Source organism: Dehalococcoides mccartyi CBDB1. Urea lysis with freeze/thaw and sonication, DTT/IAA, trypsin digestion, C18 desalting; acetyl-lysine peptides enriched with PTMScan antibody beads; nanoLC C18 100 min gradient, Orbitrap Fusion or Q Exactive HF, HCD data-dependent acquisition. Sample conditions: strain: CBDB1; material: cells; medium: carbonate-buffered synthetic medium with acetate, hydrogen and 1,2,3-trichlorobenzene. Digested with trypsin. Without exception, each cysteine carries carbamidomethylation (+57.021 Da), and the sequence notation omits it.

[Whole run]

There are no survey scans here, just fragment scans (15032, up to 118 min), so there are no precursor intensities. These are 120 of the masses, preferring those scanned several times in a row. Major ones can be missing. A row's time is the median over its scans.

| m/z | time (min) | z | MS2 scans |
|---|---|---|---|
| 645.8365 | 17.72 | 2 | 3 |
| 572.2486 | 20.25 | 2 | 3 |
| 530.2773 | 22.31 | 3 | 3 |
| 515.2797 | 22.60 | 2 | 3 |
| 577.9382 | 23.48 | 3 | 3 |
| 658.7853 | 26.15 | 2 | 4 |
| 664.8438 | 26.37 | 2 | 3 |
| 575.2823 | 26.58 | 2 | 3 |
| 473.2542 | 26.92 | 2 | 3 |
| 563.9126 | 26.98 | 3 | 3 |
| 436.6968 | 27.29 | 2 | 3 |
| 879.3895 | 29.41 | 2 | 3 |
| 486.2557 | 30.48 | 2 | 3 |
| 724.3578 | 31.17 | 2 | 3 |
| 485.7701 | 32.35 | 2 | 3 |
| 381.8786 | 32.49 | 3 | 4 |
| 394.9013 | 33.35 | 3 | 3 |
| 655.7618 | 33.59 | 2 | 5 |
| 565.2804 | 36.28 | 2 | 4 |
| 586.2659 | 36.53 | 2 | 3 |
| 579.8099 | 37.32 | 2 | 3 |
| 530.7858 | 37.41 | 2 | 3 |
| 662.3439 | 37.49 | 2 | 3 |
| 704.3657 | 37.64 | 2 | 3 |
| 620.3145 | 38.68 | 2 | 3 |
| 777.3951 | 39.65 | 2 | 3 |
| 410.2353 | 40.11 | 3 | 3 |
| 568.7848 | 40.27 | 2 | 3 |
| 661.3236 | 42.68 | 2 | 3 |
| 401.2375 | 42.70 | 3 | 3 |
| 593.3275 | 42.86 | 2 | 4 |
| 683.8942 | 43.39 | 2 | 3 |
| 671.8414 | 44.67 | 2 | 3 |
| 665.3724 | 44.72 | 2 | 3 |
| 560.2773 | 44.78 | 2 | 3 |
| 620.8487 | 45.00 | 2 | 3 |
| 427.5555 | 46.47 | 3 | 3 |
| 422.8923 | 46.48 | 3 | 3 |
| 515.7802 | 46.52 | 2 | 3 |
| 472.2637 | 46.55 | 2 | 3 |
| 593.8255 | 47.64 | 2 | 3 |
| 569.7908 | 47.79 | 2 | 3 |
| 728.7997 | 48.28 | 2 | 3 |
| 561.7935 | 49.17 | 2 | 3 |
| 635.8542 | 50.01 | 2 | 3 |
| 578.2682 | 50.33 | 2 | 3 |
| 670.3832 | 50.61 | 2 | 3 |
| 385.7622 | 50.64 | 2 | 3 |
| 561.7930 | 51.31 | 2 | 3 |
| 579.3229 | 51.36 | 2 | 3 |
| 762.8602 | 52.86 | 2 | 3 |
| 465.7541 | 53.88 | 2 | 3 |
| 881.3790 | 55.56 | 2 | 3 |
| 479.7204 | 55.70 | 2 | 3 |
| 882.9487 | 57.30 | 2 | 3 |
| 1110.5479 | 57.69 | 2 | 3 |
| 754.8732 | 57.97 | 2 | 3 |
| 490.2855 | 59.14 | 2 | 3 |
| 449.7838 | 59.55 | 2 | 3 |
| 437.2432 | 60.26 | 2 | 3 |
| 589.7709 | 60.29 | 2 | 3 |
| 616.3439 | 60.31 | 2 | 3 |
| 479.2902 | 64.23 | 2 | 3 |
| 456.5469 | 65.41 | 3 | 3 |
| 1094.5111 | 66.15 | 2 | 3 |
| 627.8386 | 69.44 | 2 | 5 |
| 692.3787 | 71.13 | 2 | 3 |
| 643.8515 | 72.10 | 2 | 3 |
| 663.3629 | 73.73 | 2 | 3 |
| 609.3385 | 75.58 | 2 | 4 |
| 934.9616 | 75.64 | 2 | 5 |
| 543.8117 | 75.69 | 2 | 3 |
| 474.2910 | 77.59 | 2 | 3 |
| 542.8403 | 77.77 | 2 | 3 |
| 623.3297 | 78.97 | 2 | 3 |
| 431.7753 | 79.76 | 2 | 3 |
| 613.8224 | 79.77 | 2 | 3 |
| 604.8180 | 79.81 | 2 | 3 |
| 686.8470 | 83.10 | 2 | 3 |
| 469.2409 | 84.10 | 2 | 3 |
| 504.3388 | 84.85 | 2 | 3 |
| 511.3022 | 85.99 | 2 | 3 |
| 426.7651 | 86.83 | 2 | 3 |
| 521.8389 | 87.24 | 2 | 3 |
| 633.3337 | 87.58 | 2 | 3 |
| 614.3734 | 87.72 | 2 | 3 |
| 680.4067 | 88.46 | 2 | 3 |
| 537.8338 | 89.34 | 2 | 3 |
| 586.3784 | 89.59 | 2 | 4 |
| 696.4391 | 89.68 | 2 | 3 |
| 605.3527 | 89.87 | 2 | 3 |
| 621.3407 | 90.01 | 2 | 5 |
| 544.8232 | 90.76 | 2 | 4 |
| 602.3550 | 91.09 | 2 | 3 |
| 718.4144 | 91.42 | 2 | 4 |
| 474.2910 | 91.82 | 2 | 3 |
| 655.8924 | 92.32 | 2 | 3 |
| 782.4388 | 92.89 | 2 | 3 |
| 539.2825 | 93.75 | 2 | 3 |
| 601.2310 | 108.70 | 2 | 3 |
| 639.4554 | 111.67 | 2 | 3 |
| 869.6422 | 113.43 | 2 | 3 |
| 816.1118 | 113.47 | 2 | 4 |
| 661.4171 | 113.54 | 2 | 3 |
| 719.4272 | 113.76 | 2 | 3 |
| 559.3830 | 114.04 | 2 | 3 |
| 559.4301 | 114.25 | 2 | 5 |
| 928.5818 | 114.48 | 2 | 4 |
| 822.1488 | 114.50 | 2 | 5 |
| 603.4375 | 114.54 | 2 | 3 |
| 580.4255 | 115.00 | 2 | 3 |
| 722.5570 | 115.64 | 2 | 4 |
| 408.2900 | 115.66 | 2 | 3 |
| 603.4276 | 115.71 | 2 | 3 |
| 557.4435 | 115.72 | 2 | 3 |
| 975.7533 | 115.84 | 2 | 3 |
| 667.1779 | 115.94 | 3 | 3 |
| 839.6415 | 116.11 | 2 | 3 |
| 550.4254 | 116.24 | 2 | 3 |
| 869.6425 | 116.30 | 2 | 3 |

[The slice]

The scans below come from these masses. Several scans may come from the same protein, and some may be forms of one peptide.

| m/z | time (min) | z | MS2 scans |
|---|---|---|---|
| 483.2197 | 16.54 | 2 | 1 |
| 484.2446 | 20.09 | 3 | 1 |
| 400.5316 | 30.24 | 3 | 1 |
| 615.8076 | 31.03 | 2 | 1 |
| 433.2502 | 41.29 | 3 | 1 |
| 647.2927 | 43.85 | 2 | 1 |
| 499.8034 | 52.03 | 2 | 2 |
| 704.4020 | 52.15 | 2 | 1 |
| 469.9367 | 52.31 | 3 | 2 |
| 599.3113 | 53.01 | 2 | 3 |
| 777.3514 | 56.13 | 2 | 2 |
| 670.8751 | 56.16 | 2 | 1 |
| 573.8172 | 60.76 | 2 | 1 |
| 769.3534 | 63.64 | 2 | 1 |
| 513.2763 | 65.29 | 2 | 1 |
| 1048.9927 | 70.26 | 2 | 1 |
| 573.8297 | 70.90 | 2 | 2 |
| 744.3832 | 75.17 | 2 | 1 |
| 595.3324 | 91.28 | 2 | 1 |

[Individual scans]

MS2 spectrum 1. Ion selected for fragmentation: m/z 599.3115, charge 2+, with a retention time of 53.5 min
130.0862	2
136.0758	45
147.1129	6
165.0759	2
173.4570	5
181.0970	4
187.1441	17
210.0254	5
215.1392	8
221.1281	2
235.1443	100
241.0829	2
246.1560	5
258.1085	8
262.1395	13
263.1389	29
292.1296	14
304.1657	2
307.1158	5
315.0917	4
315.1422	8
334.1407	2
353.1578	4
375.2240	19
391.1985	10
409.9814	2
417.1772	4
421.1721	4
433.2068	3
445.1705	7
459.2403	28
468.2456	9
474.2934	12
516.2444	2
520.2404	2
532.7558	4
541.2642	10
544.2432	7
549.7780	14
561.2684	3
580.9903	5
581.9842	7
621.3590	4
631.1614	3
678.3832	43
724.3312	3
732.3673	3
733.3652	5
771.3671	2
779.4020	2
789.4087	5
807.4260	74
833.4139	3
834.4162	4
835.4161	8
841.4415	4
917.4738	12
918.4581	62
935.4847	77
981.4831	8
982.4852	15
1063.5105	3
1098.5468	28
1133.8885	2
Putative IDs:
#1 VYQEGFVLDK (0.99)
Fragment annotation: y1 (147.11); y2 (262.14); y3 (375.22); y4 (474.29); y5 (621.36); y6 (678.38); y7 (807.43); y8 (935.48); y8^2+ (468.25); y9 (1098.55); y9^2+ (549.78); b2 (263.14); b3 (391.20); b4 (520.24); b6 (724.33); y1-NH3 (130.09); y7-H2O (789.41); y8-H2O (917.47); y8-H2O^2+ (459.24); y9-NH3^2+ (541.26); a2 (235.14); internal QE (258.11); internal YQ (292.13); internal GFV (304.17); internal EGF (334.14); internal YQE (421.17); internal EGFV (433.21); Imm-Y (136.08)

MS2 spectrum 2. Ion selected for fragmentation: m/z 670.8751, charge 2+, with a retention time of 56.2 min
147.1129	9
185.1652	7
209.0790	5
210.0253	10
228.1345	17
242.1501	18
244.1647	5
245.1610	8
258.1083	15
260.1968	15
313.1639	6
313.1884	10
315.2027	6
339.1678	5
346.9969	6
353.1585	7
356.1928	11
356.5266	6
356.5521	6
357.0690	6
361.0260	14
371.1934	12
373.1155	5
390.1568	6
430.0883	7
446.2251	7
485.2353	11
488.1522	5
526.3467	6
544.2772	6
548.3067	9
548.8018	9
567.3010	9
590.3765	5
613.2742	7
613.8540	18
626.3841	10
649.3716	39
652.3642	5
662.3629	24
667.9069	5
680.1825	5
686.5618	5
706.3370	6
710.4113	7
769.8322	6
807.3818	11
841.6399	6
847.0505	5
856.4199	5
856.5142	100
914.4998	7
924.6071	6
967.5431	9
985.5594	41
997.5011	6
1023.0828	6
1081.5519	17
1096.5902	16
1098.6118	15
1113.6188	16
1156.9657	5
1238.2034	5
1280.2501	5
Putative IDs:
#1 [+43.0058]-ALQEPEIKEIK (0.80)
Fragment annotation: y1 (147.11); y2 (260.20); y7 (856.51); y8 (985.56); y9 (1113.62); y10^2+ (613.85); b2 (228.13); b3 (356.19); b4 (485.24); b9 (1081.55); y8-H2O (967.54); y9-NH3 (1096.59); y9-H2O^2+ (548.31); y9-NH3^2+ (548.80); b3-NH3 (339.17); b7-NH3 (807.38); parent-NH3^2+ (662.36); internal LQ (242.15); internal QE (258.11); internal LQE (371.19); internal PEIKEI (710.41)

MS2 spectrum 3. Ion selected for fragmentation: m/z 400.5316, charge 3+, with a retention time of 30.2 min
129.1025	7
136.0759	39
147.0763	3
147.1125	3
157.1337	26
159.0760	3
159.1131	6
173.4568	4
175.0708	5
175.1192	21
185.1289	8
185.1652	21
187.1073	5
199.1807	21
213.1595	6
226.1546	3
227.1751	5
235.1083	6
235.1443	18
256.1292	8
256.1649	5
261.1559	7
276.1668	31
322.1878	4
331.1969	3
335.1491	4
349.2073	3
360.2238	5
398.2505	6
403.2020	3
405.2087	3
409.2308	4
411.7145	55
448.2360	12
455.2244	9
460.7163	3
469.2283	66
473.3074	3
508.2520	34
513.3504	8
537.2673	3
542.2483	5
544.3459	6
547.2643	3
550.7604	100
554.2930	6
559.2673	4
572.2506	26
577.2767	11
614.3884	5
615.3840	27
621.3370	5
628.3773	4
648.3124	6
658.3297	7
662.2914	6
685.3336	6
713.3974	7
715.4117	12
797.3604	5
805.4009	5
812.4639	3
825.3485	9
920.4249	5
Putative IDs:
#1 VYDFNRETR (0.98)
Fragment annotation: y1 (175.12); y2 (276.17); y3 (405.21); y6^2+ (411.71); y7^2+ (469.23); y8^2+ (550.76); y5-NH3 (658.33); y6-NH3 (805.40); y6-NH3^2+ (403.20); y7-NH3 (920.42); y7-NH3^2+ (460.72); y8-NH3^2+ (542.25); a2 (235.14); internal FNRE (547.26); Imm-Y (136.08)

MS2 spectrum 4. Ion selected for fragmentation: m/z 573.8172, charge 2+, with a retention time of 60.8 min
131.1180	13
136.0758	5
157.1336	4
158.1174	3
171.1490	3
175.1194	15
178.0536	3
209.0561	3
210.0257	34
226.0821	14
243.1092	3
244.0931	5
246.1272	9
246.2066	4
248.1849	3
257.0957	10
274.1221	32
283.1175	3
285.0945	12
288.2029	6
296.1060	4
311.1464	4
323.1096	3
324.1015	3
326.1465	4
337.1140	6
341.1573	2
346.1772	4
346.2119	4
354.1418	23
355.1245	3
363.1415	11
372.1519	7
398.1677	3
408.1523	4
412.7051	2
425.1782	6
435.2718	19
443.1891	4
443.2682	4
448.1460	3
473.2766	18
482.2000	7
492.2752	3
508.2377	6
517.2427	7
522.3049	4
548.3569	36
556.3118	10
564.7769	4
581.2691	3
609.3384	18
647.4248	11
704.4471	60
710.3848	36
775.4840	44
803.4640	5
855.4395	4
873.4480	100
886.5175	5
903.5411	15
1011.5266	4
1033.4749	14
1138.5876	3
Putative IDs:
#1 ENQAGVLFIR (0.99)
Fragment annotation: y1 (175.12); y2 (288.20); y3 (435.27); y4 (548.36); y5 (647.42); y6 (704.45); y7 (775.48); y8 (903.54); b2 (244.09); b3 (372.15); b4 (443.19); y8-NH3 (886.52); b2-H2O (226.08); b3-H2O (354.14); b3-NH3 (355.12); b4-H2O (425.18); b5-H2O (482.20); b6-H2O (581.27)
Probably mixed in: LCYTSSIFR [z=2] - b2 (274.12); y4 (522.30); y5 (609.34); y6 (710.38); y7 (873.45); y8 (1033.47)

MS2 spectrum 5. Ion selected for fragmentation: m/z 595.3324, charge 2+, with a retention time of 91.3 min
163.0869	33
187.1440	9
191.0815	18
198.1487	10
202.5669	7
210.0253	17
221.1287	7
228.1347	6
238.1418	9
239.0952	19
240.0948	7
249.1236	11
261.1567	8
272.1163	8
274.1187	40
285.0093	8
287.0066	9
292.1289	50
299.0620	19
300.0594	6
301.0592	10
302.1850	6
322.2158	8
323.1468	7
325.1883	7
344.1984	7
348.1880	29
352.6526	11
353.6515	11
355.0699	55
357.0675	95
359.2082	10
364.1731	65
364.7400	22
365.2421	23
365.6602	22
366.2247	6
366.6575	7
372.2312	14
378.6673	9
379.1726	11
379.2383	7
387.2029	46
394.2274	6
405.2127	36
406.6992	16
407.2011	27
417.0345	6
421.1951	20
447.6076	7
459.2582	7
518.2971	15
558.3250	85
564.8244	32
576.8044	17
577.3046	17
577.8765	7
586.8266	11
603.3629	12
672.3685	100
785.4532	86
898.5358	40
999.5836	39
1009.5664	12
Putative IDs:
#1 [+43.0058]-FTLLNPISNK (0.90)
Fragment annotation: y2 (261.16); y3 (348.19); y5 (558.33); y6 (672.37); y7 (785.45); y8 (898.54); y9 (999.58); b1 (191.08); b2 (292.13); b3 (405.21); b4 (518.30); b2-H2O (274.12); b3-H2O (387.20); a1 (163.09); internal LN (228.13); internal LNP (325.19)

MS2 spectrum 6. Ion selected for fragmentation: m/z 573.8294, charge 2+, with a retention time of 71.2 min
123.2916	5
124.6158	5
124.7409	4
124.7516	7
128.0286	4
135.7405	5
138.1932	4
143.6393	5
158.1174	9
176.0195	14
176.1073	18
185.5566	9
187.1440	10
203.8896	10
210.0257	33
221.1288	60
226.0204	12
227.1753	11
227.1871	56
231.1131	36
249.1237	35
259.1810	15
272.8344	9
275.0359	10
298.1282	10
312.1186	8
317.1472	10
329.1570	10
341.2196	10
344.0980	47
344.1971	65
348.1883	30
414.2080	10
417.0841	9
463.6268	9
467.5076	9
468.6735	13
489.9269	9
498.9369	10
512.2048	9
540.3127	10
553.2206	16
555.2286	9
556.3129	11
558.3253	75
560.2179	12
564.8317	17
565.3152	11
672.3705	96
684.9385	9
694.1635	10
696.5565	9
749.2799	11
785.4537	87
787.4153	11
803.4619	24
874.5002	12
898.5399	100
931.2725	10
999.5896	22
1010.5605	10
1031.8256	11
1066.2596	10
Relative to scan 5, this peptide measures about 43.01 Da lighter. Shared peaks include that scan's y3, y5, y6, y7, y8 and y9. Shifted by that mass: scan 5's b2 to 249.12.
Putative IDs:
#1 FTLLNPISNK (0.99)
Fragment annotation: y3 (348.19); y5 (558.33); y6 (672.37); y7 (785.45); y8 (898.54); y9 (999.59); b2 (249.12); y5-H2O (540.31); b2-H2O (231.11); b3-H2O (344.20); a2 (221.13); parent-H2O^2+ (564.83); parent-NH3^2+ (565.32); internal LL (227.18); internal LLN (341.22)

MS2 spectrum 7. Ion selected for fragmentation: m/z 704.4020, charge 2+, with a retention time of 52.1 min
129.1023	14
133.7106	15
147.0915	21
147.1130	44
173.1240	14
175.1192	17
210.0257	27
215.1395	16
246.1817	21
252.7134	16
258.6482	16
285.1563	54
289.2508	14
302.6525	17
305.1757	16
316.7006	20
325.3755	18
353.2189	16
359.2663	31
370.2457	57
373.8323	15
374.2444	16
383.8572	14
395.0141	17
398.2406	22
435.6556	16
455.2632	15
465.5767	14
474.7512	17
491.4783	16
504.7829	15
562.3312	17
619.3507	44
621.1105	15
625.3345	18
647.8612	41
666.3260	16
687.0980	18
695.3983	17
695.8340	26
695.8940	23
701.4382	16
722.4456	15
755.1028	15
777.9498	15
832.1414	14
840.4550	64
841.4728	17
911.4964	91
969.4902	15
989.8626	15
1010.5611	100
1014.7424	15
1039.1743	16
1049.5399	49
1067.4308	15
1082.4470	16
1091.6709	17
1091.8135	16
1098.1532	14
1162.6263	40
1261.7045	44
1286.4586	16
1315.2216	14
Putative IDs:
#1 IGNIVAHQTDIVK (0.99)
Fragment annotation: y1 (147.11); y2 (246.18); y3 (359.27); y7 (840.46); y8 (911.50); y9 (1010.56); y10^2+ (562.33); y11^2+ (619.35); y12^2+ (647.86); b3 (285.16); b4 (398.24); b10 (1049.54); b11 (1162.63); y1-H2O (129.10); a4 (370.25); parent-H2O^2+ (695.40); parent-NH3^2+ (695.89)

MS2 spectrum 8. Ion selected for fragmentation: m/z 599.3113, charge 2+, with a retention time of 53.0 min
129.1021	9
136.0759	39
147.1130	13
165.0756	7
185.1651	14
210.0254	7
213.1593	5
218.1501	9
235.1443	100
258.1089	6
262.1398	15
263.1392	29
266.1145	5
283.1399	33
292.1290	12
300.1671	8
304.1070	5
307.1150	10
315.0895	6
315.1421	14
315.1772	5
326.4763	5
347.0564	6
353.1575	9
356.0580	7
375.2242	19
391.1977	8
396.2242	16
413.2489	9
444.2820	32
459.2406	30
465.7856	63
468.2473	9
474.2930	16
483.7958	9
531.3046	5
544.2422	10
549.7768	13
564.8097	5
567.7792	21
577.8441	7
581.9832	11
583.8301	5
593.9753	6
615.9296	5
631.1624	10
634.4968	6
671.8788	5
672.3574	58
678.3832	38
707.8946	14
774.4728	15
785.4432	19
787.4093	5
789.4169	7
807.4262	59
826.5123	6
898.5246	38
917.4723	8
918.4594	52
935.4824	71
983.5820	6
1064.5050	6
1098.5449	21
The same precursor as scan 1. Recurring here: scan 1's y3, y4, y6, y7, y8, y8^2+, y9 and y9^2+.
Putative IDs:
#1 VYQEGFVLDK (0.99)
Fragment annotation: y1 (147.11); y2 (262.14); y3 (375.22); y4 (474.29); y6 (678.38); y7 (807.43); y8 (935.48); y8^2+ (468.25); y9 (1098.54); y9^2+ (549.78); b2 (263.14); b3 (391.20); y1-H2O (129.10); y7-H2O (789.42); y8-H2O (917.47); y8-H2O^2+ (459.24); a2 (235.14); internal VL-CO (185.17); internal VL (213.16); internal QE (258.11); internal YQ (292.13); Imm-Y (136.08)

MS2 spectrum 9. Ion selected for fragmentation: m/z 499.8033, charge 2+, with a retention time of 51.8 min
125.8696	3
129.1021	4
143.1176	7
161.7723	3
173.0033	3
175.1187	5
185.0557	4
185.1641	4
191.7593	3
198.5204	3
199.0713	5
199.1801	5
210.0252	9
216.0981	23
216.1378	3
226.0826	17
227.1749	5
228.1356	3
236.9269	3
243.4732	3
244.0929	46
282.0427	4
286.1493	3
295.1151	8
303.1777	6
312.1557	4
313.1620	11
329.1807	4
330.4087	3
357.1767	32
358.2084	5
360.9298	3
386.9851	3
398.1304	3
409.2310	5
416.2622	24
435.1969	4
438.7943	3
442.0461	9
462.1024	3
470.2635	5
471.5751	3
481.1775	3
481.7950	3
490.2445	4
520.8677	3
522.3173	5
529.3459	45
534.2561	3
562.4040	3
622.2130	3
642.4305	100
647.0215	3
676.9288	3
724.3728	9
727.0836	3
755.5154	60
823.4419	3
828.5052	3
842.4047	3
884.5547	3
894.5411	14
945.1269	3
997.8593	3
Putative IDs:
#1 NEILIIQR (0.99)
Fragment annotation: y1 (175.12); y2 (303.18); y3 (416.26); y4 (529.35); y5 (642.43); y6 (755.52); y7 (884.55); b2 (244.09); b3 (357.18); b4 (470.26); y2-NH3 (286.15); b2-H2O (226.08); a2 (216.10); a3 (329.18); internal IL-CO (199.18); internal IL (227.17)

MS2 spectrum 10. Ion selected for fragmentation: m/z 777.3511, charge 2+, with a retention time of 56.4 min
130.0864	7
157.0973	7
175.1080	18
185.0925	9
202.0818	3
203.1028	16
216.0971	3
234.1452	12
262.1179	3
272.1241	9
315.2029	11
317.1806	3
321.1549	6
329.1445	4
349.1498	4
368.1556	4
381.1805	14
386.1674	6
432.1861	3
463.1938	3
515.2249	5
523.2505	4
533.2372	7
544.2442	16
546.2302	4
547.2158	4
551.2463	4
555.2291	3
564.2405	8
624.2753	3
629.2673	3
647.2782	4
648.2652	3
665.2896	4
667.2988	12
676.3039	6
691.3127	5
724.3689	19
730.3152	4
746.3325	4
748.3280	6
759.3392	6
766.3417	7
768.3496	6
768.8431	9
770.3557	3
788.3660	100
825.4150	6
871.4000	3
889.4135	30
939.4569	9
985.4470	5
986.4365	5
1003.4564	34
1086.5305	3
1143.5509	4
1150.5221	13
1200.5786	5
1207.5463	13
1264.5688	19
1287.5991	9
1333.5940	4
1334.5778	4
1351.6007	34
Putative IDs:
#1 TTSGGFNTPFYM[+15.9949]SK (0.99)
Fragment annotation: y2 (234.15); y3 (381.18); y4 (544.24); y5 (691.31); y6 (788.37); y7 (889.41); y8 (1003.46); y9 (1150.52); y10 (1207.55); y11 (1264.57); y12 (1351.60); y12^2+ (676.30); b2 (203.10); b6 (551.25); b7 (665.29); b8 (766.34); y1-NH3 (130.09); y3-CH4SO (317.18); y6-CH4SO (724.37); y6-H2O (770.36); y7-CH4SO (825.42); y7-H2O (871.40); y8-CH4SO (939.46); y8-H2O (985.45); y8-NH3 (986.44); y9-CH4SO (1086.53); y10-CH4SO (1143.55); y11-NH3^2+ (624.28); y12-CH4SO (1287.60); y12-H2O (1333.59); y12-NH3 (1334.58); y12-H2O^2+ (667.30); b2-H2O (185.09); b3-H2O (272.12); b4-H2O (329.14); b5-H2O (386.17); b6-H2O (533.24); b7-H2O (647.28); b7-NH3 (648.27); b8-H2O (748.33); a2 (175.11); a6 (523.25); parent-H2O^2+ (768.35); parent-NH3^2+ (768.84); internal SGG (202.08); internal NT (216.10); internal FN (262.12); internal SGGF (349.15); internal PFYM[+15.9949] (555.23)

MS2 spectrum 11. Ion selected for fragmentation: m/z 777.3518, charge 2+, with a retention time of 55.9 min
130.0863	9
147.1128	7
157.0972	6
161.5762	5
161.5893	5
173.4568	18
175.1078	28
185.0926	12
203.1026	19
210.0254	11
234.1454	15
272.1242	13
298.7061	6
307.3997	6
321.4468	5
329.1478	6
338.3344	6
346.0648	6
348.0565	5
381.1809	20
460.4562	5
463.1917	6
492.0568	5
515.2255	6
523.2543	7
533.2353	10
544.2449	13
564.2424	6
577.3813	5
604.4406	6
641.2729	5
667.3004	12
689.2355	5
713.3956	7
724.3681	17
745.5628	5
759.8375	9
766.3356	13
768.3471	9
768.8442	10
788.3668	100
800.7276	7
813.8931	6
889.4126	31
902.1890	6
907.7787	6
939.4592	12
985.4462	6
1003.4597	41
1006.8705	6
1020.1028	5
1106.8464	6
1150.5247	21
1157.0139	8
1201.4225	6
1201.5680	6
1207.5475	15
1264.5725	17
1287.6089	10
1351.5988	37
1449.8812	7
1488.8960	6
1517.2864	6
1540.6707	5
The same precursor as scan 10. Shared peaks include that scan's y4, y6, y7, y8, y9, y10, y11 and y12.
Putative IDs:
#1 TTSGGFNTPFYM[+15.9949]SK (0.99)
Fragment annotation: y1 (147.11); y2 (234.15); y3 (381.18); y4 (544.24); y6 (788.37); y7 (889.41); y8 (1003.46); y9 (1150.52); y10 (1207.55); y11 (1264.57); y12 (1351.60); b2 (203.10); b8 (766.34); y1-NH3 (130.09); y6-CH4SO (724.37); y8-CH4SO (939.46); y8-H2O (985.45); y12-CH4SO (1287.61); y12-H2O^2+ (667.30); b2-H2O (185.09); b3-H2O (272.12); b4-H2O (329.15); b6-H2O (533.24); a2 (175.11); parent-H2O^2+ (768.35); parent-NH3^2+ (768.84)

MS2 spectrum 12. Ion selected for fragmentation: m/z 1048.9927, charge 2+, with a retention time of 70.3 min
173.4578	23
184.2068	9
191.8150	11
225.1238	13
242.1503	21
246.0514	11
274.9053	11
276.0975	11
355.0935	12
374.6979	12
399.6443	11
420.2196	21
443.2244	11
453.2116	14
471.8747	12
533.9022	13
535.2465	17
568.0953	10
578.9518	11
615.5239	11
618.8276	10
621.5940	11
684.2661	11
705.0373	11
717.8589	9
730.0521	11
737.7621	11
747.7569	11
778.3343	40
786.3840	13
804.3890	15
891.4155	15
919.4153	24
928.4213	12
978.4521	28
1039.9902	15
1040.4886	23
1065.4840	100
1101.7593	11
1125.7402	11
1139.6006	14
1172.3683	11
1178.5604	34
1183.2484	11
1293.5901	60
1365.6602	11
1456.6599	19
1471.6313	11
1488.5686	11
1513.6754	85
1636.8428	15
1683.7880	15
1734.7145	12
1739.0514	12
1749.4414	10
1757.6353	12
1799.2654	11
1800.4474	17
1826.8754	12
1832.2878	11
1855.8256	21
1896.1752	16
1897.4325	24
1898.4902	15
Putative IDs:
#1 LQGDGLGYDISSINEDGSTR (0.99)
Fragment annotation: y4 (420.22); y5 (535.25); y7 (778.33); y8 (891.42); y9 (978.45); y10 (1065.48); y11 (1178.56); y12 (1293.59); y13 (1456.66); y14 (1513.68); y16 (1683.79); y18 (1855.83); y18^2+ (928.42); b2 (242.15); b8 (804.39); b9 (919.42); b2-NH3 (225.12); b5-H2O (453.21); b8-H2O (786.38); parent-H2O^2+ (1039.99); parent-NH3^2+ (1040.49)

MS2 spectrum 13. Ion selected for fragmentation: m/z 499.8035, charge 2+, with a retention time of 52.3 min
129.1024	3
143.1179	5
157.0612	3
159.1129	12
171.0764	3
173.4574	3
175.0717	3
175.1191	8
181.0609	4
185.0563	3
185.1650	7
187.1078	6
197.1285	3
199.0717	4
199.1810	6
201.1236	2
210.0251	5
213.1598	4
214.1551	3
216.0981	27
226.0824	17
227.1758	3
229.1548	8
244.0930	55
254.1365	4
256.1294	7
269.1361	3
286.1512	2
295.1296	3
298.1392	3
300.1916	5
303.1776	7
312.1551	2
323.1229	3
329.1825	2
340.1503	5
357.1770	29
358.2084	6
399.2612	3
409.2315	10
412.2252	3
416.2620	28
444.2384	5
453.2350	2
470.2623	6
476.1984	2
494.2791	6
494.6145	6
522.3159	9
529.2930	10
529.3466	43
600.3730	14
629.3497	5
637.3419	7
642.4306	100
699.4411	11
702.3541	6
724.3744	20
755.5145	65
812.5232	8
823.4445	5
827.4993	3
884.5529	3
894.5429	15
The same precursor as scan 9. Shared peaks include that scan's b4, y1, y2, y3, y4, y5, y6 and y7.
Putative IDs:
#1 NEILIIQR (0.99)
Fragment annotation: y1 (175.12); y2 (303.18); y3 (416.26); y4 (529.35); y5 (642.43); y6 (755.51); y7 (884.55); b2 (244.09); b3 (357.18); b4 (470.26); y2-NH3 (286.15); b2-H2O (226.08); b3-NH3 (340.15); b4-NH3 (453.24); a2 (216.10); a3 (329.18); internal IL-CO (199.18); internal IL (227.18)
Probably mixed in: SVIVVGPSLK [z=2] - b2 (187.11); b3 (300.19); b4 (399.26); y6 (600.37); y7 (699.44); y8 (812.52)

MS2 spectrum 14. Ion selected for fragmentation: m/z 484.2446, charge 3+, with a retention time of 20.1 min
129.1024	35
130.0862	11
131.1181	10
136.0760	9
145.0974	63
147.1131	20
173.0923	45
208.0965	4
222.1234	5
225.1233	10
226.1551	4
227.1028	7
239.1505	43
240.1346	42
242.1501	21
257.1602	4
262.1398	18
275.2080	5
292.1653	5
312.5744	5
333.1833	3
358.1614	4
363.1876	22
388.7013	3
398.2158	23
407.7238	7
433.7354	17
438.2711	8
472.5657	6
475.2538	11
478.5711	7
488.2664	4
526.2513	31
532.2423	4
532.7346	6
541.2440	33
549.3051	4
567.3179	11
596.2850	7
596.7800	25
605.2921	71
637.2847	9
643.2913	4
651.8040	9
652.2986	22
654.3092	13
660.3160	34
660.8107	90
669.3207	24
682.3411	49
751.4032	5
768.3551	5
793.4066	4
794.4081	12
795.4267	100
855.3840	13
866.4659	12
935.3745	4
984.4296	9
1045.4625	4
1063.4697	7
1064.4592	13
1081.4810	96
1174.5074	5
Putative IDs:
#1 IQKPESNQYTDK (0.99)
Fragment annotation: y1 (147.11); y2 (262.14); y3 (363.19); y4 (526.25); y5 (654.31); y6 (768.36); y7 (855.38); y8 (984.43); y9 (1081.48); y9^2+ (541.24); y10^2+ (605.29); y11^2+ (669.32); b2 (242.15); y1-H2O (129.10); y1-NH3 (130.09); y3-H2O^2+ (173.09); y5-NH3 (637.28); y9-H2O (1063.47); y9-NH3 (1064.46); y9-H2O^2+ (532.24); y9-NH3^2+ (532.73); y10-H2O^2+ (596.29); y10-NH3^2+ (596.78); y11-H2O^2+ (660.32); y11-NH3^2+ (660.81); b2-NH3 (225.12); b6-H2O^2+ (333.18); parent-NH3^3+ (478.57); internal KP (226.16); internal PE (227.10); internal QK (257.16); Imm-Y (136.08)

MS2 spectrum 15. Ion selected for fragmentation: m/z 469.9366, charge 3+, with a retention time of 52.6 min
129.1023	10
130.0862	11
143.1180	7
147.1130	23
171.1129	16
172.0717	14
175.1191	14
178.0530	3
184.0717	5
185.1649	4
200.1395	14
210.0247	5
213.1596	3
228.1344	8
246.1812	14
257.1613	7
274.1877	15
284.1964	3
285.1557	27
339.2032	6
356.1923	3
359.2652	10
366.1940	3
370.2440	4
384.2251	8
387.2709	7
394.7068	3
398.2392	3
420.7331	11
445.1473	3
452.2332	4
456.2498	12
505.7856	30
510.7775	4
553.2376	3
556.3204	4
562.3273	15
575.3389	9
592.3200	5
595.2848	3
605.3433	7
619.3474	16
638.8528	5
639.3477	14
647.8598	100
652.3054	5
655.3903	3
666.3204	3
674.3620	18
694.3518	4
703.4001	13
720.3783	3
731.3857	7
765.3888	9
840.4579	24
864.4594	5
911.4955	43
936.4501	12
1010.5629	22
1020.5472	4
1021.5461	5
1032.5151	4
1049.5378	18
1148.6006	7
Same neutral mass as scan 7, at another charge and at about the same time. Shared peaks include scan 7's y2, y3, y7, y8, y9, y10^2+, y11^2+ and y12^2+.
Putative IDs:
#1 IGNIVAHQTDIVK (0.99)
Fragment annotation: y1 (147.11); y2 (246.18); y3 (359.27); y5 (575.34); y6 (703.40); y7 (840.46); y7^2+ (420.73); y8 (911.50); y8^2+ (456.25); y9 (1010.56); y9^2+ (505.79); y10^2+ (562.33); y11^2+ (619.35); y12^2+ (647.86); b2 (171.11); b3 (285.16); b4 (398.24); b10 (1049.54); y1-H2O (129.10); y1-NH3 (130.09); y12-H2O^2+ (638.85); y12-NH3^2+ (639.35); b10-NH3 (1032.52); a2 (143.12); a3 (257.16); a4 (370.24); a10 (1021.55); internal GN (172.07); internal IV-CO (185.16); internal NI-CO (200.14); internal IV (213.16); internal NI (228.13); internal IVA (284.20); internal GNIV (384.23)

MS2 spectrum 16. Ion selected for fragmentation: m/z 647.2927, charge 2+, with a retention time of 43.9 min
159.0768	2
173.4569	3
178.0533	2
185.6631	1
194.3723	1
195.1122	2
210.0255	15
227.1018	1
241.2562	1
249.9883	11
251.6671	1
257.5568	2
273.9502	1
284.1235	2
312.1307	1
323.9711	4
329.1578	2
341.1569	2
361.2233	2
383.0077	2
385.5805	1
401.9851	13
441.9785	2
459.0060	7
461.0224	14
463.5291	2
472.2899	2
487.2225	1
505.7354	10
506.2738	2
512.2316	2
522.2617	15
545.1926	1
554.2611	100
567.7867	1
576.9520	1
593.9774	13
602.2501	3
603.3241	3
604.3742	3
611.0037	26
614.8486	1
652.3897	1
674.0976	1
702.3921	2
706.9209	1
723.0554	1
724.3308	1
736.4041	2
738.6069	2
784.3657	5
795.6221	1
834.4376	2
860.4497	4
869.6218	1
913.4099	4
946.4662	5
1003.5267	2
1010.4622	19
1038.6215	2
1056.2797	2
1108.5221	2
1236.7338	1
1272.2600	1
Putative IDs:
#1 DAPPEYDAM[+15.9949]LR (0.85)
Fragment annotation: y4 (506.27); y6 (784.37); y7 (913.41); y8 (1010.46); y8^2+ (505.74); y9^2+ (554.26); b3 (284.12); y8-CH4SO (946.47); y9-CH4SO^2+ (522.26); a2 (159.08); internal PP (195.11); internal PE (227.10); internal PPEY (487.22); internal PPEYD (602.25)

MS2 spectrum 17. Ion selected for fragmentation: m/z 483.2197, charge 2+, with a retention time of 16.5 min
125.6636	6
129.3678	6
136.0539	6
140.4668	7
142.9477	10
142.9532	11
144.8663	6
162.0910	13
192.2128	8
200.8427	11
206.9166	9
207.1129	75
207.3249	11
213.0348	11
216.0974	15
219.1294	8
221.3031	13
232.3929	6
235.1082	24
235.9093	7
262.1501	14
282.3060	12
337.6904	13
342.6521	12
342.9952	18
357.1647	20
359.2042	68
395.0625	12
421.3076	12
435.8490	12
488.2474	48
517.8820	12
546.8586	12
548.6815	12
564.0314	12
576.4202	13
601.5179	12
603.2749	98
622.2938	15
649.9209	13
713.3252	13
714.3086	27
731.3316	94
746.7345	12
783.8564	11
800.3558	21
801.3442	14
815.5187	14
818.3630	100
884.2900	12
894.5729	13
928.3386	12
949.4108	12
Putative IDs:
#1 FSQDEPSR (0.99)
Fragment annotation: y2 (262.15); y3 (359.20); y4 (488.25); y5 (603.27); y6 (731.33); y7 (818.36); b2 (235.11); y6-H2O (713.33); y6-NH3 (714.31); y6-H2O^2+ (357.16); y7-H2O (800.36); y7-NH3 (801.34); a2 (207.11); internal SQ (216.10)

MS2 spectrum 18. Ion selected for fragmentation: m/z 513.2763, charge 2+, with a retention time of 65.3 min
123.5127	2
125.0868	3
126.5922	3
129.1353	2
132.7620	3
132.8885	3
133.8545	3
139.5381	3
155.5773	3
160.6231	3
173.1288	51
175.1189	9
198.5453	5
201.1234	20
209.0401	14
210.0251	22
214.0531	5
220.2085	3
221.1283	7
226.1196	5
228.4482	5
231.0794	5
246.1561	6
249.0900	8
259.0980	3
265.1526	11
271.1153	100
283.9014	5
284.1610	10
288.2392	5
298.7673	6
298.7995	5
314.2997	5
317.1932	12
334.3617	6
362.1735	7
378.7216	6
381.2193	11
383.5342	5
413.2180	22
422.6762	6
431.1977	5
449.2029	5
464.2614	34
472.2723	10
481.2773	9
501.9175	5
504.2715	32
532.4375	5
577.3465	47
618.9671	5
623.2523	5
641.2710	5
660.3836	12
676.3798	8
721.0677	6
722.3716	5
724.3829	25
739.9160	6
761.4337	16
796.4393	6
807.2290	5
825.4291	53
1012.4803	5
Putative IDs:
#1 SLTM[+15.9949]LFAAR (0.99)
Fragment annotation: y1 (175.12); y2 (246.16); y3 (317.19); y4 (464.26); y5 (577.35); y6 (724.38); y7 (825.43); y7^2+ (413.22); b2 (201.12); b4 (449.20); y6-CH4SO (660.38); y7-CH4SO (761.43); y7-CH4SO^2+ (381.22); b3-H2O (284.16); b4-H2O (431.20); a2 (173.13); parent-CH4SO^2+ (481.28); parent-H2O^2+ (504.27); internal TM[+15.9949]-H2O (231.08); internal TM[+15.9949] (249.09); internal LTM[+15.9949] (362.17)

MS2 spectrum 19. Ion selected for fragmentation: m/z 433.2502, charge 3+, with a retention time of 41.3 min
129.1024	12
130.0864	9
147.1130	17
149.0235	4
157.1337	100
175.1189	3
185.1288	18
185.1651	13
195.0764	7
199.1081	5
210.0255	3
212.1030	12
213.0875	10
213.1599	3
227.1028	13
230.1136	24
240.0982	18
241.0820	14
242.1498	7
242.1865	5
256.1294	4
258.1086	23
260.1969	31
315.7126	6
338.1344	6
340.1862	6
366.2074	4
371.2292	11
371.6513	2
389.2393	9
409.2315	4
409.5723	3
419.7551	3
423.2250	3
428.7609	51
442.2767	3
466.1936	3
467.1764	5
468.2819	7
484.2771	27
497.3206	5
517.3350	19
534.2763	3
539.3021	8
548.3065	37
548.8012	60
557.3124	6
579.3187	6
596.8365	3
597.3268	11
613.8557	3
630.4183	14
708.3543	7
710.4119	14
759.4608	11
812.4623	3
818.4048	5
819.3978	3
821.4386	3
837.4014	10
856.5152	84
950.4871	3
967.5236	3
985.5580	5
Putative IDs:
#1 ALQEPEIKEIK (0.99)
Fragment annotation: y1 (147.11); y2 (260.20); y3 (389.24); y4 (517.34); y5 (630.42); y5^2+ (315.71); y6 (759.46); y7 (856.52); y7^2+ (428.76); y8 (985.56); y9^2+ (557.31); y10^2+ (613.86); y10^3+ (409.57); b2 (185.13); y1-H2O (129.10); y1-NH3 (130.09); y2-H2O (242.19); y3-H2O (371.23); y7-H2O^2+ (419.76); y8-H2O^2+ (484.28); y9-H2O^2+ (548.31); y9-NH3^2+ (548.80); a2 (157.13); internal EP-CO (199.11); internal EP (227.10); internal QE-CO (230.11); internal QE-H2O (240.10); internal LQ (242.15); internal QE (258.11); internal PEI (340.19); internal PEIK (468.28); internal PEIKE (597.33); internal PEIKEI (710.41)

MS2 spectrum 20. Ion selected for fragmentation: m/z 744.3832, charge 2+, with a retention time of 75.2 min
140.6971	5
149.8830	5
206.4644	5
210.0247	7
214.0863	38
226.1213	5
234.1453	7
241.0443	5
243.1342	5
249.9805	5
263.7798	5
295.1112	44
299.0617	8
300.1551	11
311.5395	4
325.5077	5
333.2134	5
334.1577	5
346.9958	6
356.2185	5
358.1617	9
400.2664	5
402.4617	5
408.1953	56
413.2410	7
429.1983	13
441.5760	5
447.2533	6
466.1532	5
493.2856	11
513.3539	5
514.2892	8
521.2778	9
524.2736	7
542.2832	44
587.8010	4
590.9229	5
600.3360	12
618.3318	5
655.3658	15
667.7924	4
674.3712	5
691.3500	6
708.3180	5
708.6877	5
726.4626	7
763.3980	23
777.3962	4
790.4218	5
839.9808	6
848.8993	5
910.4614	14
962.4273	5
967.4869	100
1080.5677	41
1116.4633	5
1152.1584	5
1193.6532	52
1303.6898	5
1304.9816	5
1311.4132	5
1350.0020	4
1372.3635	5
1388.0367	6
Putative IDs:
#1 FM[+15.9949]LIGFTSQNVSK (0.99)
Fragment annotation: y2 (234.15); y3 (333.21); y4 (447.25); y7 (763.40); y8 (910.46); y9 (967.49); y10 (1080.57); y11 (1193.65); b2 (295.11); b3 (408.20); b4 (521.28); a4 (493.29)

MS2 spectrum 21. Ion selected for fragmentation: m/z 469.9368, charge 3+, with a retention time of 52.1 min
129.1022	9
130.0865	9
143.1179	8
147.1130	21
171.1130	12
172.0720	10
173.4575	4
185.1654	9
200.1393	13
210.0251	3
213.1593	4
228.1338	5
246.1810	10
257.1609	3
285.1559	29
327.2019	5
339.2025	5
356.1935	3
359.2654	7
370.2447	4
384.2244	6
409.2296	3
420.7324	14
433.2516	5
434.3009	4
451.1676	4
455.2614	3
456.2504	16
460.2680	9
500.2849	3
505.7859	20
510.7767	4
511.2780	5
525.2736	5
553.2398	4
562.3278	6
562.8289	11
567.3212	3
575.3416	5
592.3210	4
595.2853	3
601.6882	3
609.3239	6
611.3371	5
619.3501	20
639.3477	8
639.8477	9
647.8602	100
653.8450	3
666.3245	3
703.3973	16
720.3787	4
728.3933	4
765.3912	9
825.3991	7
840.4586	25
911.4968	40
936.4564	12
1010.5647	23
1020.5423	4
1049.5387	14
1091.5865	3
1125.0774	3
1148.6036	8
The same precursor as scan 15. Recurring here: scan 15's y7^2+, y8, y8^2+, y9, y9^2+, y10^2+, y11^2+ and y12^2+.
Putative IDs:
#1 IGNIVAHQTDIVK (0.99)
Fragment annotation: y1 (147.11); y2 (246.18); y3 (359.27); y5 (575.34); y6 (703.40); y7 (840.46); y7^2+ (420.73); y8 (911.50); y8^2+ (456.25); y9 (1010.56); y9^2+ (505.79); y10^2+ (562.33); y11^2+ (619.35); y12^2+ (647.86); b2 (171.11); b3 (285.16); b10 (1049.54); b10^2+ (525.27); y1-H2O (129.10); y1-NH3 (130.09); y12-NH3^2+ (639.35); a2 (143.12); a3 (257.16); internal GN (172.07); internal IV-CO (185.17); internal NI-CO (200.14); internal IV (213.16); internal NI (228.13); internal NIV (327.20); internal GNIV (384.22); y12-NH3^2+ isotope (639.85)

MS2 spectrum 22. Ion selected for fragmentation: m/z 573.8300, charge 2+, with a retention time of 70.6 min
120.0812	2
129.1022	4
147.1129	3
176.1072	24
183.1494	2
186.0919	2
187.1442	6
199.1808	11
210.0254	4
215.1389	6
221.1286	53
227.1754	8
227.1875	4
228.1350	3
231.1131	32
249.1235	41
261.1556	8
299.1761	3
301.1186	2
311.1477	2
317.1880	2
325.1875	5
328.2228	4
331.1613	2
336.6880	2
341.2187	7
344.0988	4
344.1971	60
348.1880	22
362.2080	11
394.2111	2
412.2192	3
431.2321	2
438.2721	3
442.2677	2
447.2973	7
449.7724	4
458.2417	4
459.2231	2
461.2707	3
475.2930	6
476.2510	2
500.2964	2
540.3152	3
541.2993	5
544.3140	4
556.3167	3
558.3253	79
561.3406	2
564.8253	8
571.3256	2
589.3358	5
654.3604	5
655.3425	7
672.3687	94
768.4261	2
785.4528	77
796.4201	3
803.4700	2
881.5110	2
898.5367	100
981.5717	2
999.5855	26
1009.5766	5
The same precursor as scan 6. Shared peaks include that scan's b2, y3, y5, y6, y7, y8 and y9.
Putative IDs:
#1 FTLLNPISNK (0.99)
Fragment annotation: y1 (147.11); y2 (261.16); y3 (348.19); y4 (461.27); y5 (558.33); y6 (672.37); y6^2+ (336.69); y7 (785.45); y8 (898.54); y8^2+ (449.77); y9 (999.59); y9^2+ (500.30); b2 (249.12); b3 (362.21); b4 (475.29); b5 (589.34); y1-H2O (129.10); y3-NH3 (331.16); y5-H2O (540.32); y5-NH3 (541.30); y6-H2O (654.36); y6-NH3 (655.34); y7-NH3 (768.43); y8-NH3 (881.51); y9-H2O (981.57); b2-H2O (231.11); b3-H2O (344.20); b5-H2O (571.33); a2 (221.13); a4 (447.30); a5 (561.34); parent-H2O^2+ (564.83); internal TL-CO (187.14); internal LL-CO (199.18); internal TL (215.14); internal LL (227.18); internal LN (228.14); internal LNP (325.19); internal TLL (328.22); internal LLN (341.22); internal NPIS (412.22); internal LLNP (438.27); internal TLLN (442.27); Imm-F (120.08)

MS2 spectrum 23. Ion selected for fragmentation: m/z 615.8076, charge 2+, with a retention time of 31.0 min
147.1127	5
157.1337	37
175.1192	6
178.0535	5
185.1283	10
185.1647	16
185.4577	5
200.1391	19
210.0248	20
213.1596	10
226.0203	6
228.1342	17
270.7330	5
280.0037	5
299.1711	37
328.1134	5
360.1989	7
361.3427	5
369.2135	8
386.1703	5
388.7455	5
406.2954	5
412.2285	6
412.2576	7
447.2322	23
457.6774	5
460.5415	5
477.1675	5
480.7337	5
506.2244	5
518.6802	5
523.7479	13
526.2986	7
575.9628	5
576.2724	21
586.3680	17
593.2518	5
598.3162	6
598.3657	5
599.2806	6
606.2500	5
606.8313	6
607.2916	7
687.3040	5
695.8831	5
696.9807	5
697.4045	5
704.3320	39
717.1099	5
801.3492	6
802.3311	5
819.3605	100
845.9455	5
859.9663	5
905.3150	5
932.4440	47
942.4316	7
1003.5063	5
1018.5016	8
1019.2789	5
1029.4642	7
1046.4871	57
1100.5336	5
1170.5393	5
Putative IDs:
#1 ALNLDQESGQR (0.99)
Fragment annotation: y1 (175.12); y3 (360.20); y4 (447.23); y5 (576.27); y6 (704.33); y7 (819.36); y8 (932.44); y9 (1046.49); y9^2+ (523.75); b2 (185.13); b3 (299.17); b4 (412.26); y6-NH3 (687.30); y7-H2O (801.35); y7-NH3 (802.33); y9-NH3 (1029.46); a2 (157.13); parent-NH3^2+ (607.29); internal LN-CO (200.14); internal LN (228.13)

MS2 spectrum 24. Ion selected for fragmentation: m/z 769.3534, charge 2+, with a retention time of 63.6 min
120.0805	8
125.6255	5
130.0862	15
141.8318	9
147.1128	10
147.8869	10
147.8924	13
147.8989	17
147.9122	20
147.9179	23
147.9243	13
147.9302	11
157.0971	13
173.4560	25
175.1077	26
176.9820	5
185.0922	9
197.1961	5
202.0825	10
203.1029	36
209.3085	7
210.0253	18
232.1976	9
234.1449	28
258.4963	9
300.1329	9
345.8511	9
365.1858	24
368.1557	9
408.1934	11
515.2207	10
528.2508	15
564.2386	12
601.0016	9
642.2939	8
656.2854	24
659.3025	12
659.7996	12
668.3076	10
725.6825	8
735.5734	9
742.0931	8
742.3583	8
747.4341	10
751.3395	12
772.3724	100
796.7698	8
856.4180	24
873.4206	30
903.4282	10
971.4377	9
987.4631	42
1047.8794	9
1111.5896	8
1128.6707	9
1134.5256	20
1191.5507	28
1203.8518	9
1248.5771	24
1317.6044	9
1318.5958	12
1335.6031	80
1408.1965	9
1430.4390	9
Relative to scan 10, this peptide measures about 16.00 Da lighter. The peaks in common include scan 10's b2 and y2. Moved by the same mass: that scan's y3 to 365.19, y4 to 528.25, y6 to 772.37, y7 to 873.42, y8 to 987.46.
Putative IDs:
#1 TTSGGFNTPFYMSK (0.99)
Fragment annotation: y1 (147.11); y2 (234.14); y3 (365.19); y4 (528.25); y6 (772.37); y7 (873.42); y8 (987.46); y9 (1134.53); y10 (1191.55); y11 (1248.58); y12 (1335.60); y12^2+ (668.31); b2 (203.10); y1-NH3 (130.09); y12-H2O (1317.60); y12-H2O^2+ (659.30); y12-NH3^2+ (659.80); b2-H2O (185.09); a2 (175.11); internal SGG (202.08); internal PFY (408.19); Imm-F (120.08)

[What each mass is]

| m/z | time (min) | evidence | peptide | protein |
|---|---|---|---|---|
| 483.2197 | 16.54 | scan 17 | FSQDEPSR | cbdbA106 |
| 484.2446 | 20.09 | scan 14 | IQKPESNQYTDK | cbdbA864 |
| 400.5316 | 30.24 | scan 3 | VYDFNRETR | Protein NO VEIN C-terminal domain-containing protein (A0A916KNB6) |
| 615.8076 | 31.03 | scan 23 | ALNLDQESGQR | cbdbA106 |
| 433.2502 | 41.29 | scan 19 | ALQEPEIKEIK | Protein NO VEIN C-terminal domain-containing protein (A0A916KNB6) |
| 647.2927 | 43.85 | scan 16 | DAPPEYDAM[+15.9949]LR | cbdbA864 |
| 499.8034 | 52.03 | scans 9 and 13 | NEILIIQR | Protein NO VEIN C-terminal domain-containing protein (A0A916KNB6) |
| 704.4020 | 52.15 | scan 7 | IGNIVAHQTDIVK | Protein NO VEIN C-terminal domain-containing protein (A0A916KNB6) |
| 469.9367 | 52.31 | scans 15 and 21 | IGNIVAHQTDIVK | Protein NO VEIN C-terminal domain-containing protein (A0A916KNB6) |
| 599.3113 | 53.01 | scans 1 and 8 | VYQEGFVLDK | Protein NO VEIN C-terminal domain-containing protein (A0A916KNB6) |
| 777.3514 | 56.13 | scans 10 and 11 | TTSGGFNTPFYM[+15.9949]SK | Protein NO VEIN C-terminal domain-containing protein (A0A916KNB6) |
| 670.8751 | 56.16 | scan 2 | [+43.0058]-ALQEPEIKEIK (uncertain) | Protein NO VEIN C-terminal domain-containing protein (A0A916KNB6), if the peptide is right |
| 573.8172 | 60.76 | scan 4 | ENQAGVLFIR | cbdbA864 |
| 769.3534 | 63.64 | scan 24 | TTSGGFNTPFYMSK | Protein NO VEIN C-terminal domain-containing protein (A0A916KNB6) |
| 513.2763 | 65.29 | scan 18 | SLTM[+15.9949]LFAAR | cbdbA106 |
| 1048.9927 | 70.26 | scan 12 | LQGDGLGYDISSINEDGSTR | Protein NO VEIN C-terminal domain-containing protein (A0A916KNB6) |
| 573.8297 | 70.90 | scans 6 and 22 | FTLLNPISNK | Protein NO VEIN C-terminal domain-containing protein (A0A916KNB6) |
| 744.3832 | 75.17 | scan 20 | FM[+15.9949]LIGFTSQNVSK | cbdbA864 |
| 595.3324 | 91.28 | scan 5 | [+43.0058]-FTLLNPISNK | Protein NO VEIN C-terminal domain-containing protein (A0A916KNB6) |

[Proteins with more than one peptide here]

- Scans 1, 3, 5, 6, 7, 8, 9, 10, 11, 12, 13, 15, 19, 21, 22 and 24: 8 peptides of Protein NO VEIN C-terminal domain-containing protein (cbdbA1489, A0A916KNB6). These scans cover residues 49-79, 86-106, 163-182, 188-201 and 219-227 of its 255 residues. Scan 2 may belong here too.
- Scans 4, 14, 16 and 20: 4 peptides of Uncharacterized protein (cbdbA864, A0A916KMI4). These scans cover residues 8-19, 33-43, 121-133 and 160-169 of its 231 residues.
- Scans 17, 18 and 23: 3 peptides of Type I restriction enzyme endonuclease subunit (cbdbA106, A0A916KLI7). These scans cover residues 96-103, 272-282 and 295-303 of its 994 residues.